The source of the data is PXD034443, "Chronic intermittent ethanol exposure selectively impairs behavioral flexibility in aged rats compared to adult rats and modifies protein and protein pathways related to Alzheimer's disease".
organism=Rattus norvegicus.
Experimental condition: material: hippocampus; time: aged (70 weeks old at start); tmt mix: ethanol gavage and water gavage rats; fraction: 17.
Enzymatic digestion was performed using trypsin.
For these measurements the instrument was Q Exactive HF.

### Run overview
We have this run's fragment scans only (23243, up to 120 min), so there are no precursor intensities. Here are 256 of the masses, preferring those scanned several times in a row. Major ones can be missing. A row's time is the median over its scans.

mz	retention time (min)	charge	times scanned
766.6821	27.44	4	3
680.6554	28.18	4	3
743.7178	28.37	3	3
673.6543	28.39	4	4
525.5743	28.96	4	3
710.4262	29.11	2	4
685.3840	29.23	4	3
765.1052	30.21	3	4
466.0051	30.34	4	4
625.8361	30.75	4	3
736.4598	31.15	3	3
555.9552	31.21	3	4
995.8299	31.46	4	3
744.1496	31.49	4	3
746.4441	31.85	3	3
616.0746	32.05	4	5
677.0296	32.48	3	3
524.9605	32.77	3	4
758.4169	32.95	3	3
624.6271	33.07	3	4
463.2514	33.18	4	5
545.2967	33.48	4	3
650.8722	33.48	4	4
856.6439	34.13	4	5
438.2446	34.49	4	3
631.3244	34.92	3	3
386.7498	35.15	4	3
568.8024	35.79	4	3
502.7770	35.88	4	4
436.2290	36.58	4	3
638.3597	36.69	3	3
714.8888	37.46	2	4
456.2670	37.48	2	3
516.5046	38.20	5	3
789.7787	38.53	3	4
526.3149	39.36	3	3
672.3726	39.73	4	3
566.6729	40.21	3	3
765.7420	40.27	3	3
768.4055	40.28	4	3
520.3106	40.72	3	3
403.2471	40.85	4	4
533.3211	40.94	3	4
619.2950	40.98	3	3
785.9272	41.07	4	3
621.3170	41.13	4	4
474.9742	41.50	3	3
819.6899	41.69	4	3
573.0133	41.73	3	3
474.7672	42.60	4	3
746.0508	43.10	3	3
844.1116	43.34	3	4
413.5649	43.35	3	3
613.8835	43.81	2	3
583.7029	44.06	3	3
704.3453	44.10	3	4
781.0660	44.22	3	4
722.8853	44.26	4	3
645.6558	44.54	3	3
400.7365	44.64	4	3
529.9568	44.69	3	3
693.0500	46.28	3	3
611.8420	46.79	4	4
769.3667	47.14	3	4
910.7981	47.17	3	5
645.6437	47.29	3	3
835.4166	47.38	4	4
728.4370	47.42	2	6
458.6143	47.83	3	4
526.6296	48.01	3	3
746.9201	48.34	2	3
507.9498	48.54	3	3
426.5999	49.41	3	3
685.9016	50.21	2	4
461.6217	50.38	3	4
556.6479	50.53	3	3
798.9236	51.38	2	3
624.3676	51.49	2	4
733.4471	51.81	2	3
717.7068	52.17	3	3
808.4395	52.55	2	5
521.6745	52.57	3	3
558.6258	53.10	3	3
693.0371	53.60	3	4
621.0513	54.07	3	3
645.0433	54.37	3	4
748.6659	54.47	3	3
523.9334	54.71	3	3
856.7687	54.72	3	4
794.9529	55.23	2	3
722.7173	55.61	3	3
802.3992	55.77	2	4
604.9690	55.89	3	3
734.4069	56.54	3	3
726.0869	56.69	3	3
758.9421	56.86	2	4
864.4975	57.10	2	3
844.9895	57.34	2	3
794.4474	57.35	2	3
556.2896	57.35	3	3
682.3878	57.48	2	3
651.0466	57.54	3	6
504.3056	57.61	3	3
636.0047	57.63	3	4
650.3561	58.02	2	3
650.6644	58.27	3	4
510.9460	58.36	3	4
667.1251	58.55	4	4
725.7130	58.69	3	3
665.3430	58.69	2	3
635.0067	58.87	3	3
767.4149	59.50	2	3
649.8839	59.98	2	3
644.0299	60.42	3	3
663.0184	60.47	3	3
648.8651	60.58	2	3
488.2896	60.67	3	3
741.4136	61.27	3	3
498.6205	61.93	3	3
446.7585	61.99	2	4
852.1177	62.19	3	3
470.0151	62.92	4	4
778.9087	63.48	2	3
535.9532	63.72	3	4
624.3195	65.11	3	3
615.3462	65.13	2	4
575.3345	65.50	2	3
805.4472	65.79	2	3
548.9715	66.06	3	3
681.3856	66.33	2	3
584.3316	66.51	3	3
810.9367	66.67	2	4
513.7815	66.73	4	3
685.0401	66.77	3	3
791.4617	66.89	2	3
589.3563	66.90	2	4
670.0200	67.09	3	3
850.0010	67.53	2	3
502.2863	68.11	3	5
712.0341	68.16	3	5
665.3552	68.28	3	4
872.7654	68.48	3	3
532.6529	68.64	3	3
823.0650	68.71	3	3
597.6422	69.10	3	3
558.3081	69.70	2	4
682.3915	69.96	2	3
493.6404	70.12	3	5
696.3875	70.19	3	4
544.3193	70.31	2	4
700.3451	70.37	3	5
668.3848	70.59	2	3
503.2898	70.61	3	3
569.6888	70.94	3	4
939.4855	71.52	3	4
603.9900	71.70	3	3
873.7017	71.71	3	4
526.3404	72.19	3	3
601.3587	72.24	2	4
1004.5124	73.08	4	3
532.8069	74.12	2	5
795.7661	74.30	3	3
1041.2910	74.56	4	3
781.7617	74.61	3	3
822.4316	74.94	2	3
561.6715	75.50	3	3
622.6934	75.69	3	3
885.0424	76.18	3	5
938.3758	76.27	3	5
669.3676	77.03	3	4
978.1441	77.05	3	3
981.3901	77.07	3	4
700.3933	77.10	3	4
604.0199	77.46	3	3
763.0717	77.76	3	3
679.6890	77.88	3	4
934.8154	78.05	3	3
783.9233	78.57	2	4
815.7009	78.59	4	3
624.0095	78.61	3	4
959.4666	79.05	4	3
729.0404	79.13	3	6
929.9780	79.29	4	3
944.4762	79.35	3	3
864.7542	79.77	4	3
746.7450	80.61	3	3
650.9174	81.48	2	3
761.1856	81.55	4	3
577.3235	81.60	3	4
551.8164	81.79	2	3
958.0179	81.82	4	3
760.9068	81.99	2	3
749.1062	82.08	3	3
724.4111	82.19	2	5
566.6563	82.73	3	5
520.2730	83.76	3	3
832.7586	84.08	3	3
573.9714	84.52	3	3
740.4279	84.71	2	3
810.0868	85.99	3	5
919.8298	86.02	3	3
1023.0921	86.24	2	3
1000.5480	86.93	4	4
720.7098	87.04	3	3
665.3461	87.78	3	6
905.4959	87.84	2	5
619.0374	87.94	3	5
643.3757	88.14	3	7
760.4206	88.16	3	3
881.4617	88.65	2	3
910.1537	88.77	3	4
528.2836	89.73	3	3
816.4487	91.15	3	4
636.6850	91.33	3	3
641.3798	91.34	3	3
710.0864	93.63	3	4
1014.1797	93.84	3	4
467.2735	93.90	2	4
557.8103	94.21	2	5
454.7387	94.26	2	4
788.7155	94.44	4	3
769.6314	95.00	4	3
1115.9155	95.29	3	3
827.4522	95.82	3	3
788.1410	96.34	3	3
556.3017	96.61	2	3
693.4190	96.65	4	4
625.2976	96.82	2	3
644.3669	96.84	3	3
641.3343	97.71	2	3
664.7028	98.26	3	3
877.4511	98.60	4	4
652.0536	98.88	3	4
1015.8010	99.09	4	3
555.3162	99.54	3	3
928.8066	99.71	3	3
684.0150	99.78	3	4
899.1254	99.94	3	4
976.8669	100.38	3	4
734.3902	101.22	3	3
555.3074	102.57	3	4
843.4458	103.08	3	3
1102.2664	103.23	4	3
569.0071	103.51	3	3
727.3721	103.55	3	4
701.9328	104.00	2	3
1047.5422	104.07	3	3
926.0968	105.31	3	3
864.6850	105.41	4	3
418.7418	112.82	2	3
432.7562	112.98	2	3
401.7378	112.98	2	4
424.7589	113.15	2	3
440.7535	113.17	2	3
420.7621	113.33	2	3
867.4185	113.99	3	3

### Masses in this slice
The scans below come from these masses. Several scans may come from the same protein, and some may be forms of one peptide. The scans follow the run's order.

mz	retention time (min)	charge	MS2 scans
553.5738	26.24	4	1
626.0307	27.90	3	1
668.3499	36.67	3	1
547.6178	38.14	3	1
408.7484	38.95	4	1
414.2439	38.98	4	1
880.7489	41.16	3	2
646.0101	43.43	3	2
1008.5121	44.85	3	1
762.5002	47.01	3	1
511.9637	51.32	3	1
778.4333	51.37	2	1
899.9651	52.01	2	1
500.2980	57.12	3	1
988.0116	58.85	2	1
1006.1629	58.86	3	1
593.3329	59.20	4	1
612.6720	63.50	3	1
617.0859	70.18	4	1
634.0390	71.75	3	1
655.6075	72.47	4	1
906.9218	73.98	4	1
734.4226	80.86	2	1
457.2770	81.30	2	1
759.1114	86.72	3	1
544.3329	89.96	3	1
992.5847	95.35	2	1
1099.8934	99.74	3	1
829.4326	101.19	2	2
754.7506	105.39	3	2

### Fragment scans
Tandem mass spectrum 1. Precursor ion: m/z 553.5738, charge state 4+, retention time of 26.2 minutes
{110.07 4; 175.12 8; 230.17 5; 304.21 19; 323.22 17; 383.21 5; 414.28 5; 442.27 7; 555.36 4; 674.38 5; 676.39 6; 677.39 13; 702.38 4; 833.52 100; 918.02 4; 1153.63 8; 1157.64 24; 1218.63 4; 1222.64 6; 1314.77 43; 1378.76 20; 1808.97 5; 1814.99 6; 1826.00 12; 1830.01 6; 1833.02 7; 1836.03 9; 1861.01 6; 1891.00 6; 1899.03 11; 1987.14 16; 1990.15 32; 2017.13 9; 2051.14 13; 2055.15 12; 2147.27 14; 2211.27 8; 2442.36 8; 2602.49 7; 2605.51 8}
Peak annotations: y1 = 175.12, y2^2 = 304.21, y4 = 833.52, b1 = 442.27, b2 = 555.36, b6 = 1378.76, b6-CH4SO = 1314.77, a1 = 414.28, precursor = 2211.27, imm(H) = 110.07
Likeliest peptide: (+304.21)-HLM(+15.99)EK(+304.21)DPEK(+304.21)R [almost certain]
Source protein: Calcium/calmodulin-dependent protein kinase type 1 (Camk1, Q63450)

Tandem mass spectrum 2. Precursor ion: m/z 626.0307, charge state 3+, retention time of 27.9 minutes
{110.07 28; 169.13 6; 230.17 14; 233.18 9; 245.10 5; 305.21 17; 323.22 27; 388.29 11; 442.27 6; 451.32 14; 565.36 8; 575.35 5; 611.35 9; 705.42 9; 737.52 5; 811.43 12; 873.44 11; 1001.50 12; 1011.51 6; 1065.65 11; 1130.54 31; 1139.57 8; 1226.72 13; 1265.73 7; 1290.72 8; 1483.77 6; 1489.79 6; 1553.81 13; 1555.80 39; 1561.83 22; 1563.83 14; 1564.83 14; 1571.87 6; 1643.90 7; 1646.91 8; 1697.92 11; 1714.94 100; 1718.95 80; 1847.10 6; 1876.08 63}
Peak annotations: y1 = 451.32, y2 = 611.35, y4 = 811.43, y6 = 1011.51, y7 = 1139.57, b1 = 737.52, b4 = 1065.65, b6 = 1265.73, precursor = 1876.08, whole tag = 305.21
Likeliest peptide: (+304.21)-K(+304.21)QAEAEC(+57.02)K(+304.21) [highly likely]
Source protein: Ecotropic viral integration site 5-like (Evi5l, A0A0G2K1A4)

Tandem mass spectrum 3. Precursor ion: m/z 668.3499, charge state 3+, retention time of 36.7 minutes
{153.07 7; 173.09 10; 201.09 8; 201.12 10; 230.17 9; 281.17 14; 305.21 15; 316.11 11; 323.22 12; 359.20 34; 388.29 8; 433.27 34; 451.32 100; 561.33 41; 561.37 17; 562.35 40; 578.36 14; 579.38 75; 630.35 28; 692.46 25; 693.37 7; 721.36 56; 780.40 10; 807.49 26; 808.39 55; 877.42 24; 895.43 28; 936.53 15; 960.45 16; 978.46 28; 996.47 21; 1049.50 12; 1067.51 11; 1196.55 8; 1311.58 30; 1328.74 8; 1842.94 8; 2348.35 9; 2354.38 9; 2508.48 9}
Peak annotations: y1 = 451.32, y2 = 579.38, y3 = 692.46, y4 = 807.49, y5 = 936.53, b1 = 433.27, b2 = 561.33, b3 = 721.36, b4 = 808.39, b5 = 895.43, b6 = 996.47, b7 = 1067.51, b8 = 1196.55, b9 = 1311.58, y2-H2O = 561.37, y2-NH3 = 562.35, b5-H2O = 877.42, b6-H2O = 978.46, b7-H2O = 1049.50, a3 = 693.37, a4 = 780.40, TA internal = 173.09, AE internal = 201.09, AED internal = 316.11, whole tag = 305.21
Likeliest peptide: (+304.21)-QQC(+57.02)SSTAEDLQK(+304.21) [almost certain]
Source protein: Ecotropic viral integration site 5-like (Evi5l, A0A0G2K1A4)

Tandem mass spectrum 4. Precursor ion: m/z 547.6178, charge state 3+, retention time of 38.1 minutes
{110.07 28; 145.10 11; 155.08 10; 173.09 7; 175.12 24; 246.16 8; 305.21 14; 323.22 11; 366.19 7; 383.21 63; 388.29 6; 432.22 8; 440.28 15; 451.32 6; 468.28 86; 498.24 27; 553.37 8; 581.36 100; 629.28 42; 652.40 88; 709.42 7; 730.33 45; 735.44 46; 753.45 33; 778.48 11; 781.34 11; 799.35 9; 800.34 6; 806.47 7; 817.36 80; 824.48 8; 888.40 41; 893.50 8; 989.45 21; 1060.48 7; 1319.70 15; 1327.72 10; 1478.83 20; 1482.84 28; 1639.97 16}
Peak annotations: y1 = 175.12, y2 = 246.16, y3 = 383.21, y4 = 498.24, y5 = 629.28, y6 = 730.33, y7 = 817.36, y8 = 888.40, y9 = 989.45, y10 = 1060.48, b1 = 468.28, b2 = 581.36, b3 = 652.40, b4 = 753.45, b5 = 824.48, y3-NH3 = 366.19, y7-H2O = 799.35, y7-NH3 = 800.34, b4-H2O = 735.44, b5-H2O = 806.47, b6-H2O = 893.50, a1 = 440.28, a2 = 553.37, AT-CO internal = 145.10, AT-H2O internal = 155.08, AT internal = 173.09, imm(H) = 110.07, whole tag = 305.21
Likeliest peptide: (+304.21)-YLATASTMDHAR [almost certain]
Source protein: Myelin basic protein (Mbp, P02688)

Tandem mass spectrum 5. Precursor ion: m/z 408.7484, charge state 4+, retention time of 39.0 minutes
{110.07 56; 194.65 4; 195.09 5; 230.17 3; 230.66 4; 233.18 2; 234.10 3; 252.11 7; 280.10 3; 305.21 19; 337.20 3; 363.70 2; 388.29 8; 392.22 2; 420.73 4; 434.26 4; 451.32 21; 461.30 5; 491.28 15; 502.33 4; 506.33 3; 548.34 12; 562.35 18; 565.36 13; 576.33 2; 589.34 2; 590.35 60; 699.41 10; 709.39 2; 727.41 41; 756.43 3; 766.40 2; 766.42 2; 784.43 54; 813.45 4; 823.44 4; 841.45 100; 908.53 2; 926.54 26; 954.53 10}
Peak annotations: y1 = 451.32, y2 = 565.36, b1 = 434.26, b2 = 491.28, b3 = 590.35, b4 = 727.41, b5 = 784.43, b6 = 841.45, b7 = 954.53, y2-NH3 = 548.34, b4-H2O = 709.39, b5-H2O = 766.42, b6-H2O = 823.44, a3 = 562.35, a4 = 699.41, a5 = 756.43, a6 = 813.45, a7 = 926.54, HG internal = 195.09, HGG internal = 252.11, imm(H) = 110.07, whole tag = 305.21
Likeliest peptide: (+304.21)-EGVHGGLINK(+304.21) [almost certain]
Source protein: Profilin-1 (Pfn1, P62963)

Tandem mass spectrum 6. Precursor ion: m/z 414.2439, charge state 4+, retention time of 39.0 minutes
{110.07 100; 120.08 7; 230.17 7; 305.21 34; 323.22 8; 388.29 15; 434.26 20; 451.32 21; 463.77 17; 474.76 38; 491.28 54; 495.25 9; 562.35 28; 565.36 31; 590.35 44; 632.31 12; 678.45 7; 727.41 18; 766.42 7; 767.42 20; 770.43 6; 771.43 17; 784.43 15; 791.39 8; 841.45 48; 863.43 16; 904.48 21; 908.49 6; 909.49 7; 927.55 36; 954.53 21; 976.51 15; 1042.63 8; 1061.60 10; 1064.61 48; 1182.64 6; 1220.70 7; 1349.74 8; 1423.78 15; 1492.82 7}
Peak annotations: none
Likeliest peptide: not identified

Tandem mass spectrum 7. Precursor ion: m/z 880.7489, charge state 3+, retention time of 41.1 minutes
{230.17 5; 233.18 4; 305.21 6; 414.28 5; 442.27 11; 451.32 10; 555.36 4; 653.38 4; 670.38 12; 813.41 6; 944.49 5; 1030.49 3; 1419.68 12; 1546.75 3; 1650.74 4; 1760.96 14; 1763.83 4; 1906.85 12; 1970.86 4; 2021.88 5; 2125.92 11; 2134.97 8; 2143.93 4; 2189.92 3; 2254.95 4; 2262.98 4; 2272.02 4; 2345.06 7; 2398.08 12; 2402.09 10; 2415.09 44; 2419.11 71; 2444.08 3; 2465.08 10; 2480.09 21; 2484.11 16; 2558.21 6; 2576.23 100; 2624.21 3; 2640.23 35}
Peak annotations: y1 = 451.32, y3 = 653.38, y4 = 813.41, y15 = 1970.86, b1 = 442.27, b2 = 555.36, b3 = 670.38, b17 = 2189.92, y15-CH4SO = 1906.85, y16-CH4SO = 2021.88, y17-CH4SO = 2134.97, b13-CH4SO = 1650.74, b14-CH4SO = 1763.83, b17-CH4SO = 2125.92, a1 = 414.28, precursor = 2640.23, whole tag = 305.21
Likeliest peptide: (+304.21)-HLDAC(+57.02)ETM(+15.99)GNATAIC(+57.02)SDK(+304.21) plus a sodium ion in place of a proton (+21.982 Da), site not determined [about even]
Source protein: Plasma membrane calcium-transporting ATPase 1 (Atp2b1, P11505) (or a close relative), if the peptide is right

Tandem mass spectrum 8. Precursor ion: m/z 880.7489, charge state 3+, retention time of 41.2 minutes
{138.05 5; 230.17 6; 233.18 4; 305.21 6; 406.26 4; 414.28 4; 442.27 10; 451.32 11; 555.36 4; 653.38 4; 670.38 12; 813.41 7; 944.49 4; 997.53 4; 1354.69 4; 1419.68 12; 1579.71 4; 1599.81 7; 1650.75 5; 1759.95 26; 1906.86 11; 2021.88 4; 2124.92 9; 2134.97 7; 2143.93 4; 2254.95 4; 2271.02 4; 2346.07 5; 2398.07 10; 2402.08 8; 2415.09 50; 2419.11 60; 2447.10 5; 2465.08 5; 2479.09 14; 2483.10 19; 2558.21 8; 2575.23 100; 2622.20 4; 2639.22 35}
Peak annotations: y1 = 451.32, y3 = 653.38, y4 = 813.41, y6 = 997.53, b1 = 442.27, b2 = 555.36, b3 = 670.38, y15-CH4SO = 1906.86, y16-CH4SO = 2021.88, y17-CH4SO = 2134.97, b12-CH4SO = 1579.71, b13-CH4SO = 1650.75, a1 = 414.28, whole tag = 305.21
Likeliest peptide: (+304.21)-HLDAC(+57.02)ETM(+15.99)GNATAIC(+57.02)SDK(+304.21) with a sodium ion in place of a proton (+21.982 Da) (unlocalised) [about even]
Source protein: Plasma membrane calcium-transporting ATPase 1 (Atp2b1, P11505) (or a close relative), if the peptide is right

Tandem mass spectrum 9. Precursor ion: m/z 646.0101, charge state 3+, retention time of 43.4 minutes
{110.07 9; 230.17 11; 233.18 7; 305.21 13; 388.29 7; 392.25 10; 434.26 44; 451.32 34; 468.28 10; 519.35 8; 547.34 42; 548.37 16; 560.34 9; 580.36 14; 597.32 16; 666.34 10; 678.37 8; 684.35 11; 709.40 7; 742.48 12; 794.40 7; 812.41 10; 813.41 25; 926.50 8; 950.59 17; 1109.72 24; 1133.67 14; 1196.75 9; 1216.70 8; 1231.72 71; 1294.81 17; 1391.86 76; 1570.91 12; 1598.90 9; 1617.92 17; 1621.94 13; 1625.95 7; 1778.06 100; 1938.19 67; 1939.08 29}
Peak annotations: y1 = 451.32, y2 = 580.36, y3 = 709.40, b1 = 468.28, b2 = 597.32, b3 = 684.35, b4 = 812.41, b3-H2O = 666.34, b4-H2O = 794.40, whole tag = 305.21
Likeliest peptide: (+304.21)-YESQLSTNEEK(+304.21) [highly likely]
Source protein: Zinc transporter ZIP6 (Slc39a6, Q4V887)

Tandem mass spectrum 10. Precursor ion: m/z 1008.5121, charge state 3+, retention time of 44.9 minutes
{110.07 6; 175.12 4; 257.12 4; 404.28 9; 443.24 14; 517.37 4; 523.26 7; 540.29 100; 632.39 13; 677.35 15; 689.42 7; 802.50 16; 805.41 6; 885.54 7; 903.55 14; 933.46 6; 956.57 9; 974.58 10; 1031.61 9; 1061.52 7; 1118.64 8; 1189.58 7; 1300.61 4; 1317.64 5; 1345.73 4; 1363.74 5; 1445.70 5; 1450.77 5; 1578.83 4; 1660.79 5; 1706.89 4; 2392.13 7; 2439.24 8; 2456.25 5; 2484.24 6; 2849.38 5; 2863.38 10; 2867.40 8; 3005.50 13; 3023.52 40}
Peak annotations: y1 = 175.12, y4 = 443.24, y5 = 540.29, y6 = 677.35, y7 = 805.41, y8 = 933.46, y9 = 1061.52, y10 = 1189.58, y11 = 1317.64, y12 = 1445.70, y14 = 1660.79, y23 = 2392.13, b1 = 404.28, b2 = 517.37, b3 = 632.39, b4 = 689.42, b5 = 802.50, b6 = 903.55, b7 = 974.58, b8 = 1031.61, b9 = 1118.64, b12 = 1363.74, b13 = 1450.77, b14 = 1578.83, b15 = 1706.89, b21 = 2484.24, y5-NH3 = 523.26, y11-NH3 = 1300.61, b6-H2O = 885.54, b7-H2O = 956.57, b12-H2O = 1345.73, a21 = 2456.25, precursor = 3023.52, QQ internal = 257.12, imm(H) = 110.07
Likeliest peptide: (+304.21)-VLDGLTAGSSSASQQQQQQQHPPGNR [almost certain]
Source protein: Syntaxin-binding protein 5 (Stxbp5, Q9WU70)

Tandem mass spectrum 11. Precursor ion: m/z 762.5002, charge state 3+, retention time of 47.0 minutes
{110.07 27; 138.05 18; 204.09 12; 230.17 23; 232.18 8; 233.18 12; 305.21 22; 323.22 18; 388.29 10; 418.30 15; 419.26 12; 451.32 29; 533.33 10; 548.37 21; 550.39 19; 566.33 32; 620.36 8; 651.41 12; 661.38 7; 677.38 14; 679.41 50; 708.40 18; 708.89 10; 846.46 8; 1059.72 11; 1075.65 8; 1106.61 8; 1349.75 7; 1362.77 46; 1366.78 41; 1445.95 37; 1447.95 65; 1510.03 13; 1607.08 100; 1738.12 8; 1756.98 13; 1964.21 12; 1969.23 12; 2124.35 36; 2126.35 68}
Peak annotations: y1 = 451.32, y2 = 548.37, y5 = 1510.03, y6 = 1607.08, b1 = 419.26, b2 = 566.33, b3 = 679.41, b7 = 1738.12, a3 = 651.41, PPK(+304.21)K(+304.21) internal = 1059.72, whole tag = 305.21
Likeliest peptide: (+304.21)-NFIPPK(+304.21)K(+304.21)PK(+304.21) [almost certain]
Source protein: Plasma membrane calcium-transporting ATPase 1 (Atp2b1, P11505) (or a close relative)

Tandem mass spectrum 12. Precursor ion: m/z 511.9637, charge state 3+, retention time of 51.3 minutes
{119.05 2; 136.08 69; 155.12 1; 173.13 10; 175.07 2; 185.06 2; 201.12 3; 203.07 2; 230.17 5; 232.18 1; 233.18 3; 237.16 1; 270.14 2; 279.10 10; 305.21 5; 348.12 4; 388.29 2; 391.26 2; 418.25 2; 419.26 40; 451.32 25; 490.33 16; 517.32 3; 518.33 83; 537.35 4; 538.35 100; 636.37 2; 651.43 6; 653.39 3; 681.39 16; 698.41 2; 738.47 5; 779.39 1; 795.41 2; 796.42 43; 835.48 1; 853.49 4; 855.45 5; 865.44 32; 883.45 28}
Peak annotations: y1 = 451.32, y2 = 538.35, y3 = 651.43, y4 = 738.47, y5 = 853.49, b1 = 419.26, b2 = 518.33, b3 = 681.39, b4 = 796.42, b5 = 883.45, y5-H2O = 835.48, b4-NH3 = 779.39, b5-H2O = 865.44, a1 = 391.26, a2 = 490.33, a3 = 653.39, a5 = 855.45, SI-CO internal = 173.13, DS-CO internal = 175.07, DS-H2O internal = 185.06, SI internal = 201.12, DS internal = 203.07, YD internal = 279.10, imm(Y) = 136.08, whole tag = 305.21
Likeliest peptide: (+304.21)-NVYDSISK(+304.21) [almost certain]
Source protein: Plasma membrane calcium-transporting ATPase 1 (Atp2b1, P11505) (or a close relative)

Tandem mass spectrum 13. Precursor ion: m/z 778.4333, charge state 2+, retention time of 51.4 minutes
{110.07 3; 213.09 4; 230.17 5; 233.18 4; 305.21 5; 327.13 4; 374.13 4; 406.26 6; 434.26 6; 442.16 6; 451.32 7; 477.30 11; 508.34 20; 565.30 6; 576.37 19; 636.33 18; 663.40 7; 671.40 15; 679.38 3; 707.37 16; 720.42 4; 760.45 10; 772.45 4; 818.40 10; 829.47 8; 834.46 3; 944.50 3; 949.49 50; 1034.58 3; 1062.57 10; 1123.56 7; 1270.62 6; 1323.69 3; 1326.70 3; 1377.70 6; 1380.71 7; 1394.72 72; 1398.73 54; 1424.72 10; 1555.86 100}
Peak annotations: y1 = 451.32, b4 = 818.40, precursor = 1555.86, whole tag = 305.21
Likeliest peptide: (+304.21)-NVYDSISK(+304.21) + a sodium ion in place of a proton (+21.982 Da) (site open) [less likely]; (+304.21)-TSYTYQGK(+304.21) [less likely]
Source protein: Plasma membrane calcium-transporting ATPase 1 (Atp2b1, P11505) (or a close relative), if the peptide is right

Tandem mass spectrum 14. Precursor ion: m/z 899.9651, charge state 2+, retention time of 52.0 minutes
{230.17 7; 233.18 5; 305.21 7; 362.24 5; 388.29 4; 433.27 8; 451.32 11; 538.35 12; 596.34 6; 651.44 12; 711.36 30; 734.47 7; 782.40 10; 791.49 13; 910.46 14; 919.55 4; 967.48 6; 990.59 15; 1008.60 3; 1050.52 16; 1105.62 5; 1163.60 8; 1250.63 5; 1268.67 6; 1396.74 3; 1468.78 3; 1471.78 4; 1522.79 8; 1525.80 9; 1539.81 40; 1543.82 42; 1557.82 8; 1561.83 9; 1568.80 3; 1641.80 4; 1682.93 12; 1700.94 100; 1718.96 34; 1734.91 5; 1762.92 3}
Peak annotations: y1 = 451.32, y2 = 538.35, y3 = 651.44, b1 = 362.24, b2 = 433.27, b3 = 596.34, b4 = 711.36, b5 = 782.40, b6 = 910.46, b7 = 967.48, y4-H3PO4 = 734.47, y5-H3PO4 = 791.49, y6-H3PO4 = 919.55, y7-H3PO4 = 990.59, y8-H3PO4 = 1105.62, b8-H3PO4 = 1050.52, b9-H3PO4 = 1163.60, b10-H3PO4 = 1250.63, whole tag = 305.21
Likeliest peptide: (+304.21)-GAYDAQGT(+79.97)LSK(+304.21) [almost certain]
Source protein: Myelin basic protein (Mbp, P02688)

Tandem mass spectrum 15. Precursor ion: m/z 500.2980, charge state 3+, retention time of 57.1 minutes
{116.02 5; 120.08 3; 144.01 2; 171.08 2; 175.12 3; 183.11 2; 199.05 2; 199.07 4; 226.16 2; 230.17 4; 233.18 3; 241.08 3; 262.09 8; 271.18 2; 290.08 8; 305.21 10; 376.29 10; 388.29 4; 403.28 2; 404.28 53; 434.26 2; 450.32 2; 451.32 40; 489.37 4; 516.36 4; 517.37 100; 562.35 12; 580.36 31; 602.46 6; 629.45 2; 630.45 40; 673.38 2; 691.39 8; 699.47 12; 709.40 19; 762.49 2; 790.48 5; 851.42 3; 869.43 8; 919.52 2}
Peak annotations: y1 = 451.32, y1^2 = 226.16, y2 = 580.36, y3 = 709.40, y4 = 869.43, b1 = 404.28, b2 = 517.37, b3 = 630.45, b4 = 790.48, b5 = 919.52, y2-H2O = 562.35, y3-H2O = 691.39, y4-H2O = 851.42, a1 = 376.29, a2 = 489.37, a3 = 602.46, a4 = 762.49, C(+57.02)E-CO internal = 262.09, C(+57.02)E internal = 290.08, whole tag = 305.21
Likeliest peptide: (+304.21)-VLIC(+57.02)EEK(+304.21) [almost certain]
Source protein: WD repeat-containing protein 48 (Wdr48, A6I3Y0)

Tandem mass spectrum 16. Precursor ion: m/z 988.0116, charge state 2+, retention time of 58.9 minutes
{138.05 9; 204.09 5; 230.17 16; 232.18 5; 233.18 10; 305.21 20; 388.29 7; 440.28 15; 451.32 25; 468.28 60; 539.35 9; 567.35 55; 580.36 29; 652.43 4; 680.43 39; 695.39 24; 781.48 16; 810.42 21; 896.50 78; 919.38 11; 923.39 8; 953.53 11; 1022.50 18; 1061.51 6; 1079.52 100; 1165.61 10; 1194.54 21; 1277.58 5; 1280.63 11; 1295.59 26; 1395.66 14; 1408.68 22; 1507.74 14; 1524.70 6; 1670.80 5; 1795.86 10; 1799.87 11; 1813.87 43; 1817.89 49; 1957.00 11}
Peak annotations: y1 = 451.32, y2 = 580.36, y3 = 695.39, y4 = 810.42, y6 = 1022.50, y7 = 1079.52, y8 = 1194.54, y9 = 1295.59, y10 = 1408.68, y11 = 1507.74, b1 = 468.28, b2 = 567.35, b3 = 680.43, b4 = 781.48, b5 = 896.50, b6 = 953.53, b8 = 1165.61, b9 = 1280.63, b10 = 1395.66, b11 = 1524.70, y7-H2O = 1061.51, y9-H2O = 1277.58, a1 = 440.28, a2 = 539.35, a3 = 652.43, whole tag = 305.21
Likeliest peptide: (+304.21)-YVLTDGPDDDEK(+304.21) [almost certain]
Source protein: Tubulin-specific chaperone E (Tbce, Q5FVQ9)

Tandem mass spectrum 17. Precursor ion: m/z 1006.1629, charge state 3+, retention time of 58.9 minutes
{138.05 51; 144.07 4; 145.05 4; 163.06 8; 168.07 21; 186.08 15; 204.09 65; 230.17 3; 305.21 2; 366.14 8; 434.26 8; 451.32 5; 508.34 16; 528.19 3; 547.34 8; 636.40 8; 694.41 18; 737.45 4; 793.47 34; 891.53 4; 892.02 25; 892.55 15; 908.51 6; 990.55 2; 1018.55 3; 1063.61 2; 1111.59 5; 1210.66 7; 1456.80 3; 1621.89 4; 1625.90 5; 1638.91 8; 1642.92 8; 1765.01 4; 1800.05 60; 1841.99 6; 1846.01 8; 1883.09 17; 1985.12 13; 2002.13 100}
Peak annotations: none
Likeliest peptide: unassigned

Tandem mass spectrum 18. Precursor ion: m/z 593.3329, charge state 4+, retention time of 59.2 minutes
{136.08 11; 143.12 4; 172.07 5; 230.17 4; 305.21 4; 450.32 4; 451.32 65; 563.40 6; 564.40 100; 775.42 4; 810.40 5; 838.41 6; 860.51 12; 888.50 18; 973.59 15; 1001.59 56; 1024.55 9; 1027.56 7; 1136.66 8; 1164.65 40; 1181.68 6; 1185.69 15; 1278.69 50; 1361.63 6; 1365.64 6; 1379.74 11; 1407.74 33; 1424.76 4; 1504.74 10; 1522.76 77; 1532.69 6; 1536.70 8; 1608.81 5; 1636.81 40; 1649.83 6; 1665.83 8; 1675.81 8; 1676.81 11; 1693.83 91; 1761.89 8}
Peak annotations: y1 = 451.32, y2 = 564.40, b4 = 775.42, b5 = 888.50, b6 = 1001.59, b7 = 1164.65, b8 = 1278.69, b9 = 1407.74, b10 = 1522.76, b11 = 1636.81, b12 = 1693.83, b10-H2O = 1504.74, b11-NH3^2 = 810.40, b12-H2O = 1675.81, b12-NH3 = 1676.81, b12-H2O^2 = 838.41, a5 = 860.51, a6 = 973.59, a7 = 1136.66, a9 = 1379.74, a11 = 1608.81, a12 = 1665.83, NG internal = 172.07, imm(Y) = 136.08, whole tag = 305.21
Likeliest peptide: (+304.21)-RGPC(+57.02)IIYNEDNGIIK(+304.21) [almost certain]
Source protein: Large ribosomal subunit protein uL4 (Rpl4, P50878)

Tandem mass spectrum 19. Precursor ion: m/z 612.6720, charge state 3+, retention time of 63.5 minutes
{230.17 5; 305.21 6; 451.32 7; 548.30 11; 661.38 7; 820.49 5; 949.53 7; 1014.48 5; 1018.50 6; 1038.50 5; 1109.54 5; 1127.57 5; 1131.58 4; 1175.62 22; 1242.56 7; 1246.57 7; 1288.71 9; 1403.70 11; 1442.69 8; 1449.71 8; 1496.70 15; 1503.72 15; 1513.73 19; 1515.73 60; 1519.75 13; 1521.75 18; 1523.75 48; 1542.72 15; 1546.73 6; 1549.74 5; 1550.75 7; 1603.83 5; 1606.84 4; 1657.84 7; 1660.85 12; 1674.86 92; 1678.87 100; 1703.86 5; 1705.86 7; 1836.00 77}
Peak annotations: y1 = 451.32, y5 = 949.53, y7 = 1175.62, y8 = 1288.71, b2 = 548.30, b3 = 661.38, b6 = 1038.50, b7 = 1109.54, precursor = 1836.00, whole tag = 305.21
Likeliest peptide: (+304.21)-NEIPEEALYK(+304.21), carrying a sodium ion in place of a proton (+21.982 Da) at an undetermined site [about even]
Source protein: Plasma membrane calcium-transporting ATPase 1 (Atp2b1, P11505), if the peptide is right

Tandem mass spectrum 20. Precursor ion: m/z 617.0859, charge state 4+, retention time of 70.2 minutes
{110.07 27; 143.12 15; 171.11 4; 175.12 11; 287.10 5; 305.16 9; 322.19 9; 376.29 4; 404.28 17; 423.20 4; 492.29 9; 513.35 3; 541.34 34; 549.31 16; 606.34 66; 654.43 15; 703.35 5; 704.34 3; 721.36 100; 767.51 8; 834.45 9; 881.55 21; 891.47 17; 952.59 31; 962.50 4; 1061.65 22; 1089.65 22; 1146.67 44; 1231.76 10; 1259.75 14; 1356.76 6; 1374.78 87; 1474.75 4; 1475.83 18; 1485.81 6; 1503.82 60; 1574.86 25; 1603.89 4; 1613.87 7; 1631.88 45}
Peak annotations: y1 = 175.12, y2 = 322.19, y4 = 492.29, y5 = 549.31, y6 = 606.34, y7 = 721.36, y8 = 834.45, y9 = 891.47, y10 = 962.50, b1 = 404.28, b2 = 541.34, b3 = 654.43, b4 = 767.51, b5 = 881.55, b6 = 952.59, b7 = 1089.65, b8 = 1146.67, b9 = 1259.75, b10 = 1374.78, b11 = 1503.82, b12 = 1574.86, b13 = 1631.88, y2-NH3 = 305.16, y7-H2O = 703.35, y7-NH3 = 704.34, b10-H2O = 1356.76, b11-H2O = 1485.81, b13-H2O = 1613.87, a1 = 376.29, a2 = 513.35, a7 = 1061.65, a9 = 1231.76, a11 = 1475.83, a13 = 1603.89, GL-CO internal = 143.12, GL internal = 171.11, DGGG internal = 287.10, HGLD internal = 423.20, imm(H) = 110.07
Likeliest peptide: (+304.21)-VHLLNAHGLDEAGIDGGGIFR [almost certain]
Source protein: Ubiquitin-protein ligase E3C (Ube3c, D3ZHB7)

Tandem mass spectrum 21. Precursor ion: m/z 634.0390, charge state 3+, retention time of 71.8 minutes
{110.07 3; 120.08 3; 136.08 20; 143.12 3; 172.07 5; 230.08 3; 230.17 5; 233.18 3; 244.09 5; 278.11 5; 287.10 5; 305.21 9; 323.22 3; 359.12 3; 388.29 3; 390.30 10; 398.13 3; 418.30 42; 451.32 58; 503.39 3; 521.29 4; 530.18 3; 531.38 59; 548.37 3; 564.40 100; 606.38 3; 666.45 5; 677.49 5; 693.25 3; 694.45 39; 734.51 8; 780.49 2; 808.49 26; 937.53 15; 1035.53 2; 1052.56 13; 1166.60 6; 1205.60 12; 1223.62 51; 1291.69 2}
Relative to scan 18, the neutral mass is about 470.21 Da lighter. Shared peaks include that scan's y1 and y2. Moved by the same mass: scan 18's b5 to 418.30 (b1 here), b6 to 531.38 (b2 here), b7 to 694.45 (b3 here), b8 to 808.49 (b4 here), b9 to 937.53 (b5 here).
Peak annotations: y1 = 451.32, y2 = 564.40, y3 = 677.49, y4 = 734.51, b1 = 418.30, b2 = 531.38, b3 = 694.45, b4 = 808.49, b5 = 937.53, b6 = 1052.56, b7 = 1166.60, b8 = 1223.62, b6-NH3 = 1035.53, b8-H2O = 1205.60, a1 = 390.30, a2 = 503.39, a3 = 666.45, a4 = 780.49, NG internal = 172.07, DN internal = 230.08, NE internal = 244.09, YN internal = 278.11, DNG internal = 287.10, NED internal = 359.12, imm(Y) = 136.08, whole tag = 305.21
Likeliest peptide: (+304.21)-IIYNEDNGIIK(+304.21) [almost certain]
Source protein: Large ribosomal subunit protein uL4 (Rpl4, P50878)

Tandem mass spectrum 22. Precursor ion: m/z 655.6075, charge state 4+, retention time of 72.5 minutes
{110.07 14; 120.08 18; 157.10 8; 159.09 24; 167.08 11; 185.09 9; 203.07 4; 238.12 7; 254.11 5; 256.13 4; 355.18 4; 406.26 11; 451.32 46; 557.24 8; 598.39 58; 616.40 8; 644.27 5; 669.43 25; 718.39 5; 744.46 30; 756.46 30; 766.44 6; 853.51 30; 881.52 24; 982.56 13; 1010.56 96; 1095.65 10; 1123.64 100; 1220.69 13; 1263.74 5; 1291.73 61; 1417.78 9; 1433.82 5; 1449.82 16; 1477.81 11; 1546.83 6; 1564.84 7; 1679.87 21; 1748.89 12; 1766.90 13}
Peak annotations: y1 = 451.32, y2 = 598.39, y3 = 669.43, y4 = 756.46, y5 = 853.51, b1 = 406.26, b3 = 616.40, b4 = 744.46, b5 = 881.52, b6 = 1010.56, b7 = 1123.64, b8 = 1220.69, b9 = 1291.73, b10 = 1477.81, b11 = 1564.84, b12 = 1679.87, b13 = 1766.90, b11-H2O = 1546.83, b13-H2O = 1748.89, a6 = 982.56, a7 = 1095.65, a9 = 1263.74, a10 = 1449.82, SP-CO internal = 157.10, SP-H2O internal = 167.08, SP internal = 185.09, SD internal = 203.07, PSA-H2O internal = 238.12, PSA internal = 256.13, PAW internal = 355.18, PAWSD internal = 557.24, PAWSDS internal = 644.27, PLQHEL internal = 718.39, imm(H) = 110.07, imm(F) = 120.08, imm(W) = 159.09
Likeliest peptide: (+304.21)-TPLQHELPAWSDSPSAFK(+304.21) [almost certain]
Source protein: 5'-nucleotidase domain containing 3 (Nt5dc3, D3ZAI6)

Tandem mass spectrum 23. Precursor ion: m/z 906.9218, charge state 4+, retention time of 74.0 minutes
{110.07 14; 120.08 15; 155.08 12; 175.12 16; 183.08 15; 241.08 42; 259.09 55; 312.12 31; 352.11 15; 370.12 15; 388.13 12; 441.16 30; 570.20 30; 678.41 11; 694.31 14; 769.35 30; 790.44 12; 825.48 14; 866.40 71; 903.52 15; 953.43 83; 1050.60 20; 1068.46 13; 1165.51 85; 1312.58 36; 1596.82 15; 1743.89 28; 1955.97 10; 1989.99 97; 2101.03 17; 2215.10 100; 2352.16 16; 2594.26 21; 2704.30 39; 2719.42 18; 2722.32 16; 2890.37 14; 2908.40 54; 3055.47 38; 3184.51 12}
Peak annotations: y1 = 175.12, y7 = 769.35, y8 = 866.40, y9 = 953.43, y10 = 1068.46, y11 = 1165.51, y12 = 1312.58, EEE-H2O internal = 370.12, EEE internal = 388.13, imm(H) = 110.07, imm(F) = 120.08
Likeliest peptide: (+304.21)-QAEEEFWQN(-17.03)QHPQPYIFPDSPGGTSYER [less likely]; (+304.21)-QAEEEFWQNQHPQ(-17.03)PYIFPDSPGGTSYER [less likely]; (+304.21)-QAEEEFWQNQ(-17.03)HPQPYIFPDSPGGTSYER [less likely]; (+304.21)-QAEEEFWQ(-17.03)NQHPQPYIFPDSPGGTSYER [less likely]
Source protein: NADH dehydrogenase [ubiquinone] 1 beta subcomplex subunit 9 (Ndufb9, B5DER0), if the peptide is right

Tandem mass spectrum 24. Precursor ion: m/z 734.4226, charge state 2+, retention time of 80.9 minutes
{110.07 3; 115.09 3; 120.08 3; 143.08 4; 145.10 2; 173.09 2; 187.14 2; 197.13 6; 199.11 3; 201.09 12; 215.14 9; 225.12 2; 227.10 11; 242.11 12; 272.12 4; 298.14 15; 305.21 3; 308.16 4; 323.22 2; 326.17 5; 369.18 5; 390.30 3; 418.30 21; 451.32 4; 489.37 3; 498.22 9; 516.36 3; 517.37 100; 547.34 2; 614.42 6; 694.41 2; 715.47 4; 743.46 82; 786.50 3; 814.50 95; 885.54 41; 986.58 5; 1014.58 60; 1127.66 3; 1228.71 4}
Peak annotations: none
Likeliest peptide: no reliable match

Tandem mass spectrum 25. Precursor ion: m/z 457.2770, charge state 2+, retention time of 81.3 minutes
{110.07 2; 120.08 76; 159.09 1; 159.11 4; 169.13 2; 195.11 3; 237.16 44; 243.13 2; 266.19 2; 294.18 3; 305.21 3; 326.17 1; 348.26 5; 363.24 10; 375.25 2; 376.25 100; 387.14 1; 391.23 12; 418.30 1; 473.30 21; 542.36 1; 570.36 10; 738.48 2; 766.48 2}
Peak annotations: none
Likeliest peptide: not identified

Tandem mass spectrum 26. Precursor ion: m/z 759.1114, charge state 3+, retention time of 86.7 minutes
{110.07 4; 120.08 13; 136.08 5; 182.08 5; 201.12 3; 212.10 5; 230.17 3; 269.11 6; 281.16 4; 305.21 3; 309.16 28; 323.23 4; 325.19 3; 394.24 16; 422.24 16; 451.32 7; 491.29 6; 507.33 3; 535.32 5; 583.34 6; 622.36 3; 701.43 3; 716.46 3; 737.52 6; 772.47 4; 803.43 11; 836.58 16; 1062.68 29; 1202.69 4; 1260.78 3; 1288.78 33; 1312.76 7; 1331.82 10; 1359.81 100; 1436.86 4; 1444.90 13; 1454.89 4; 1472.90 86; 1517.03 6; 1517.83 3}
Peak annotations: y1 = 182.08, y2 = 269.11, y7 = 803.43, b1 = 737.52, b2 = 836.58, b4 = 1062.68, b6 = 1288.78, b7 = 1359.81, b8 = 1472.90, b8-H2O = 1454.89, a6 = 1260.78, a7 = 1331.82, a8 = 1444.90, LS internal = 201.12, PN internal = 212.10, PPN internal = 309.16, PNI internal = 325.19, IPPN internal = 422.24, PPNIL internal = 535.32, PPNILS internal = 622.36, imm(Y) = 136.08, whole tag = 305.21
Likeliest peptide: (+304.21)-K(+304.21)VPEPEAIPPNILSY [almost certain]
Source protein: Plasma membrane calcium-transporting ATPase 1 (Atp2b1, P11505)

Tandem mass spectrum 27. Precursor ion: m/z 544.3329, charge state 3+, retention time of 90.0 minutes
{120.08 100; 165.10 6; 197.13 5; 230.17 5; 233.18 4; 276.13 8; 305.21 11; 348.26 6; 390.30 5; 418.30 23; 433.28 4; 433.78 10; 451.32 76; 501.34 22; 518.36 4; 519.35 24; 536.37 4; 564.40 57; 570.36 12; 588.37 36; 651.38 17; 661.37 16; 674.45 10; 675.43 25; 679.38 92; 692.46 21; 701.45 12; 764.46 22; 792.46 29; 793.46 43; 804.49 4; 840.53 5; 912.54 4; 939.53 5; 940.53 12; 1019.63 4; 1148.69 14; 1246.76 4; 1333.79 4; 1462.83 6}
Peak annotations: y1 = 451.32, y2 = 564.40, y3 = 692.46, b1 = 418.30, b2 = 519.35, b3 = 679.38, b4 = 792.46, b5 = 939.53, y3-H2O = 674.45, y3-NH3 = 675.43, b2-H2O = 501.34, b3-H2O = 661.37, a1 = 390.30, a3 = 651.38, a4 = 764.46, FQ internal = 276.13, imm(F) = 120.08, whole tag = 305.21
Likeliest peptide: (+304.21)-LTC(+57.02)LFQLK(+304.21) [almost certain]
Source protein: Ubiquitin-protein ligase E3C (Ube3c, D3ZHB7)

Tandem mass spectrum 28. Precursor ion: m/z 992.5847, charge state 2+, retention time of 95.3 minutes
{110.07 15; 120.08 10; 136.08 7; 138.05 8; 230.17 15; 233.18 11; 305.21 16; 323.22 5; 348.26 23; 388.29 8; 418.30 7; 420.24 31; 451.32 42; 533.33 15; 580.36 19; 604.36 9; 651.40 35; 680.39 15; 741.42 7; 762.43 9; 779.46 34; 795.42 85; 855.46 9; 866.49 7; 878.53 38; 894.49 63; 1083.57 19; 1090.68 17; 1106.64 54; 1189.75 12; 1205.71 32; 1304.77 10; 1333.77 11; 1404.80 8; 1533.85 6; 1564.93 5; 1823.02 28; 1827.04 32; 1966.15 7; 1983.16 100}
Peak annotations: y1 = 451.32, y2 = 580.36, y3 = 651.40, y4 = 779.46, y5 = 878.53, y7 = 1090.68, y8 = 1189.75, y9 = 1304.77, y11 = 1564.93, b1 = 420.24, b2 = 533.33, b3 = 680.39, b4 = 795.42, b5 = 894.49, b7 = 1106.64, b8 = 1205.71, b9 = 1333.77, b10 = 1404.80, b11 = 1533.85, y4-NH3 = 762.43, a5 = 866.49, imm(F) = 120.08, whole tag = 305.21
Likeliest peptide: (+304.21)-DLFDVVIVQAEK(+304.21) [almost certain]
Source protein: 5'-nucleotidase domain containing 3 (Nt5dc3, D3ZAI6)

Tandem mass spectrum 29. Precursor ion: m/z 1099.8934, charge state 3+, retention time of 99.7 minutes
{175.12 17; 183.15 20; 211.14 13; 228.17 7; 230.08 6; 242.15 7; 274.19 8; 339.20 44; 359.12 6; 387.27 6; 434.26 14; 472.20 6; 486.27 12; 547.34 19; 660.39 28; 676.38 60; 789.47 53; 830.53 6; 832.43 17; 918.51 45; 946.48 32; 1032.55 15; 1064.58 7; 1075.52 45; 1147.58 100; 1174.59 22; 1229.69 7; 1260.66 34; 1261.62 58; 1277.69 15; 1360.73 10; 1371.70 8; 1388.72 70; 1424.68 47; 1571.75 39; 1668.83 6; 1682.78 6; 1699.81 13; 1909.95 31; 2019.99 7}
Peak annotations: y1 = 175.12, y2 = 274.19, y3 = 387.27, y5 = 660.39, y7 = 832.43, y8 = 946.48, y9 = 1075.52, y10 = 1174.59, y11 = 1261.62, y12 = 1424.68, y13 = 1571.75, y14 = 1699.81, y16 = 1909.95, b1 = 434.26, b2 = 547.34, b3 = 676.38, b4 = 789.47, b5 = 918.51, b6 = 1032.55, b7 = 1147.58, b8 = 1260.66, b9 = 1388.72, y14-NH3 = 1682.78, b9-NH3 = 1371.70, a9 = 1360.73, PL-CO internal = 183.15, PL internal = 211.14, ND internal = 230.08, LQ internal = 242.15, LQP internal = 339.20, END internal = 359.12, LEND internal = 472.20, PLQF internal = 486.27
Likeliest peptide: (+304.21)-EIELENDLQPLQFYSVENGDC(+57.02)LLVR [almost certain]
Source protein: Tubulin-specific chaperone E (Tbce, Q5FVQ9)

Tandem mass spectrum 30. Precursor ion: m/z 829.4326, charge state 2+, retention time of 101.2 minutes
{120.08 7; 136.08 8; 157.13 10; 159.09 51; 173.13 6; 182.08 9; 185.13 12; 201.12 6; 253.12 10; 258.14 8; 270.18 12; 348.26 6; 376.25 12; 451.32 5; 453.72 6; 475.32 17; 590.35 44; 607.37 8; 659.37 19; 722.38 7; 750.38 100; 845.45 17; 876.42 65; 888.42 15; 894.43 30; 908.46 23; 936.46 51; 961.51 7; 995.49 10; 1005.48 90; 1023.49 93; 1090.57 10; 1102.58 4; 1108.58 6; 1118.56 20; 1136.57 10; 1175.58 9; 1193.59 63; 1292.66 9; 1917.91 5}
Peak annotations: y1 = 182.08, y2 = 253.12, b1 = 376.25, b2 = 475.32, b3 = 590.35, b4 = 750.38, b5 = 936.46, b6 = 1023.49, b7 = 1136.57, b8 = 1193.59, b9 = 1292.66, b6-H2O = 1005.48, b7-H2O = 1118.56, b8-H2O = 1175.58, a1 = 348.26, a4 = 722.38, a5 = 908.46, a6 = 995.49, a7 = 1108.58, IA-CO internal = 157.13, SI-CO internal = 173.13, IA internal = 185.13, SI internal = 201.12, SIG internal = 258.14, IGV internal = 270.18, imm(Y) = 136.08, imm(W) = 159.09
Likeliest peptide: (+304.21)-AVDC(+57.02)WSIGVIAY [almost certain]
Source protein: Calcium/calmodulin-dependent protein kinase type 1 (Camk1, Q63450)

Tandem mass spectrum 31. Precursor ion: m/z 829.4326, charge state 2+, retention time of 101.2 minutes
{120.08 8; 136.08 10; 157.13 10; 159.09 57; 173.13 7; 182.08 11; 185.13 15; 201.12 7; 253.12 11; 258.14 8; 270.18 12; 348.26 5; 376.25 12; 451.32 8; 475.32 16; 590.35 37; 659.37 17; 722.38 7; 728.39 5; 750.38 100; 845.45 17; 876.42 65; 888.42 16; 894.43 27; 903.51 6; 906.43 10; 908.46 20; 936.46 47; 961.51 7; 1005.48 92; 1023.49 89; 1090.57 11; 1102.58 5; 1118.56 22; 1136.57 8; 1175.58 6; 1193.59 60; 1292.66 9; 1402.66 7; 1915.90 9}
Same precursor as scan 30 and at about the same time. Shared peaks include that scan's b4, b5, b6, b7, b8, b9, y1 and y2.
Peak annotations: y1 = 182.08, y2 = 253.12, b1 = 376.25, b2 = 475.32, b3 = 590.35, b4 = 750.38, b5 = 936.46, b6 = 1023.49, b7 = 1136.57, b8 = 1193.59, b9 = 1292.66, b6-H2O = 1005.48, b7-H2O = 1118.56, b8-H2O = 1175.58, a1 = 348.26, a4 = 722.38, a5 = 908.46, IA-CO internal = 157.13, SI-CO internal = 173.13, IA internal = 185.13, SI internal = 201.12, SIG internal = 258.14, IGV internal = 270.18, imm(Y) = 136.08, imm(W) = 159.09
Likeliest peptide: (+304.21)-AVDC(+57.02)WSIGVIAY [almost certain]
Source protein: Calcium/calmodulin-dependent protein kinase type 1 (Camk1, Q63450)

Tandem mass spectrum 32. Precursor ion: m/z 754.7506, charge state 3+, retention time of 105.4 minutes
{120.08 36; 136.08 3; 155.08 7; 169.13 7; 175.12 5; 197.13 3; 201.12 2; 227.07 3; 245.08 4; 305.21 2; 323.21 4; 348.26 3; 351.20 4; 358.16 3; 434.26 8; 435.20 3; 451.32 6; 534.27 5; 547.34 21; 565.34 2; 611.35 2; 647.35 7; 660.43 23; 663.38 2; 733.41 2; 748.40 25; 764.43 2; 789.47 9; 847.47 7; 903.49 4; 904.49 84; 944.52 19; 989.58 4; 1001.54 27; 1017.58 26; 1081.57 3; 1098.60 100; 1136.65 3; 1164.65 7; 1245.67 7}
Peak annotations: y1 = 175.12, y3 = 435.20, y4 = 534.27, y5 = 647.35, y6 = 748.40, y7 = 847.47, y8 = 944.52, y9 = 1001.54, y10 = 1098.60, y11 = 1245.67, b1 = 434.26, b2 = 547.34, b3 = 660.43, b4 = 789.47, b5 = 904.49, b6 = 1017.58, b7 = 1164.65, y10-NH3 = 1081.57, a6 = 989.58, a7 = 1136.65, PG internal = 155.08, PV-CO internal = 169.13, PV internal = 197.13, VT internal = 201.12, ED-H2O internal = 227.07, ED internal = 245.08, PGPV internal = 351.20, LED internal = 358.16, PGPVTL internal = 565.34, imm(F) = 120.08, whole tag = 305.21
Likeliest peptide: (+304.21)-ELLEDLFPGPVTLVMER [almost certain]
Source protein: Threonylcarbamoyl-AMP synthase (Yrdc, Q499R4)

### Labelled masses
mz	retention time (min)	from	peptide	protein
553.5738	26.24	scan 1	(+304.21)-HLM(+15.99)EK(+304.21)DPEK(+304.21)R	Camk1
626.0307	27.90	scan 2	(+304.21)-K(+304.21)QAEAEC(+57.02)K(+304.21)	Evi5l
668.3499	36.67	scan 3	(+304.21)-QQC(+57.02)SSTAEDLQK(+304.21)	Evi5l
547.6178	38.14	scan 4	(+304.21)-YLATASTMDHAR	Mbp
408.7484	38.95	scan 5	(+304.21)-EGVHGGLINK(+304.21)	Pfn1
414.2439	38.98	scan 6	unassigned	-
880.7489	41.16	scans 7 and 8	(+304.21)-HLDAC(+57.02)ETM(+15.99)GNATAIC(+57.02)SDK(+304.21) + a sodium ion in place of a proton (+21.982 Da) (site open) (only a guess)	Atp2b1 (or a close relative), if the peptide is right
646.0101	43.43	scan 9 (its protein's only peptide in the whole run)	(+304.21)-YESQLSTNEEK(+304.21)	Slc39a6 (rests on one peptide)
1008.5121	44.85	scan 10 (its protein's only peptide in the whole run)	(+304.21)-VLDGLTAGSSSASQQQQQQQHPPGNR	Stxbp5 (rests on one peptide)
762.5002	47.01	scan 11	(+304.21)-NFIPPK(+304.21)K(+304.21)PK(+304.21)	Atp2b1 (or a close relative)
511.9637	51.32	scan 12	(+304.21)-NVYDSISK(+304.21)	Atp2b1 (or a close relative)
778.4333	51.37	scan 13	(+304.21)-NVYDSISK(+304.21) with a sodium ion in place of a proton (+21.982 Da) (unlocalised) (only a guess)	Atp2b1 (or a close relative), if the peptide is right
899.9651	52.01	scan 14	(+304.21)-GAYDAQGT(+79.97)LSK(+304.21)	Mbp
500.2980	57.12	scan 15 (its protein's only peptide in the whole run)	(+304.21)-VLIC(+57.02)EEK(+304.21)	Wdr48 (rests on one peptide)
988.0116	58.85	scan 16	(+304.21)-YVLTDGPDDDEK(+304.21)	Tbce
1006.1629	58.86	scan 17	unassigned	-
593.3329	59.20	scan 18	(+304.21)-RGPC(+57.02)IIYNEDNGIIK(+304.21)	Rpl4
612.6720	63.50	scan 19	(+304.21)-NEIPEEALYK(+304.21) and a sodium ion in place of a proton (+21.982 Da), position not fixed by the fragments (only a guess)	Atp2b1, if the peptide is right
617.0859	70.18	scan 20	(+304.21)-VHLLNAHGLDEAGIDGGGIFR	Ube3c
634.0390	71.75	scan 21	(+304.21)-IIYNEDNGIIK(+304.21)	Rpl4
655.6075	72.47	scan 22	(+304.21)-TPLQHELPAWSDSPSAFK(+304.21)	Nt5dc3
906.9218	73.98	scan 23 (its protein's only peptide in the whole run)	(+304.21)-QAEEEFWQN(-17.03)QHPQPYIFPDSPGGTSYER (only a guess)	Ndufb9, if the peptide is right (rests on one peptide)
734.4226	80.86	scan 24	unassigned	-
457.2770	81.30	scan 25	unassigned	-
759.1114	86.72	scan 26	(+304.21)-K(+304.21)VPEPEAIPPNILSY	Atp2b1
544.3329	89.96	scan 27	(+304.21)-LTC(+57.02)LFQLK(+304.21)	Ube3c
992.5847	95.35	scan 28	(+304.21)-DLFDVVIVQAEK(+304.21)	Nt5dc3
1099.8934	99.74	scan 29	(+304.21)-EIELENDLQPLQFYSVENGDC(+57.02)LLVR	Tbce
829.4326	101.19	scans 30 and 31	(+304.21)-AVDC(+57.02)WSIGVIAY	Camk1
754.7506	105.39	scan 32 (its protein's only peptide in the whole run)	(+304.21)-ELLEDLFPGPVTLVMER	Yrdc (rests on one peptide)

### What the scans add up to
- Scans 1, 30 and 31: 2 peptides of Calcium/calmodulin-dependent protein kinase type 1 (Camk1, Q63450). These scans cover residues 198-209 and 255-264 of its 374 residues.
- Scans 2 and 3: 2 peptides of Ecotropic viral integration site 5-like (Evi5l, A0A0G2K1A4). These scans cover residues 440-451 and 647-654 of its 815 residues.
- Scans 4 and 14: 2 peptides of Myelin basic protein (Mbp, P02688). These scans cover residues 15-26 and 167-177 of its 195 residues.
- Scans 11, 12 and 26: 3 peptides of Plasma membrane calcium-transporting ATPase 1 (Atp2b1, P11505). These scans cover residues 88-96, 499-513 and 847-854 of its 1220 residues. 2 of the peptides could also come from a close relative. Scans 7, 8, 13 and 19 may belong here too.
- Scans 16 and 29: 2 peptides of Tubulin-specific chaperone E (Tbce, Q5FVQ9). These scans cover residues 89-100 and 499-523 of its 524 residues.
- Scans 18 and 21: 2 peptides of Large ribosomal subunit protein uL4 (Rpl4, P50878). These scans cover residues 205-219 of its 421 residues.
- Scans 20 and 27: 2 peptides of Ubiquitin-protein ligase E3C (Ube3c, D3ZHB7). These scans cover residues 138-145 and 754-774 of its 1083 residues.
- Scans 22 and 28: 2 peptides of 5'-nucleotidase domain containing 3 (Nt5dc3, D3ZAI6). These scans cover residues 318-329 and 519-536 of its 546 residues.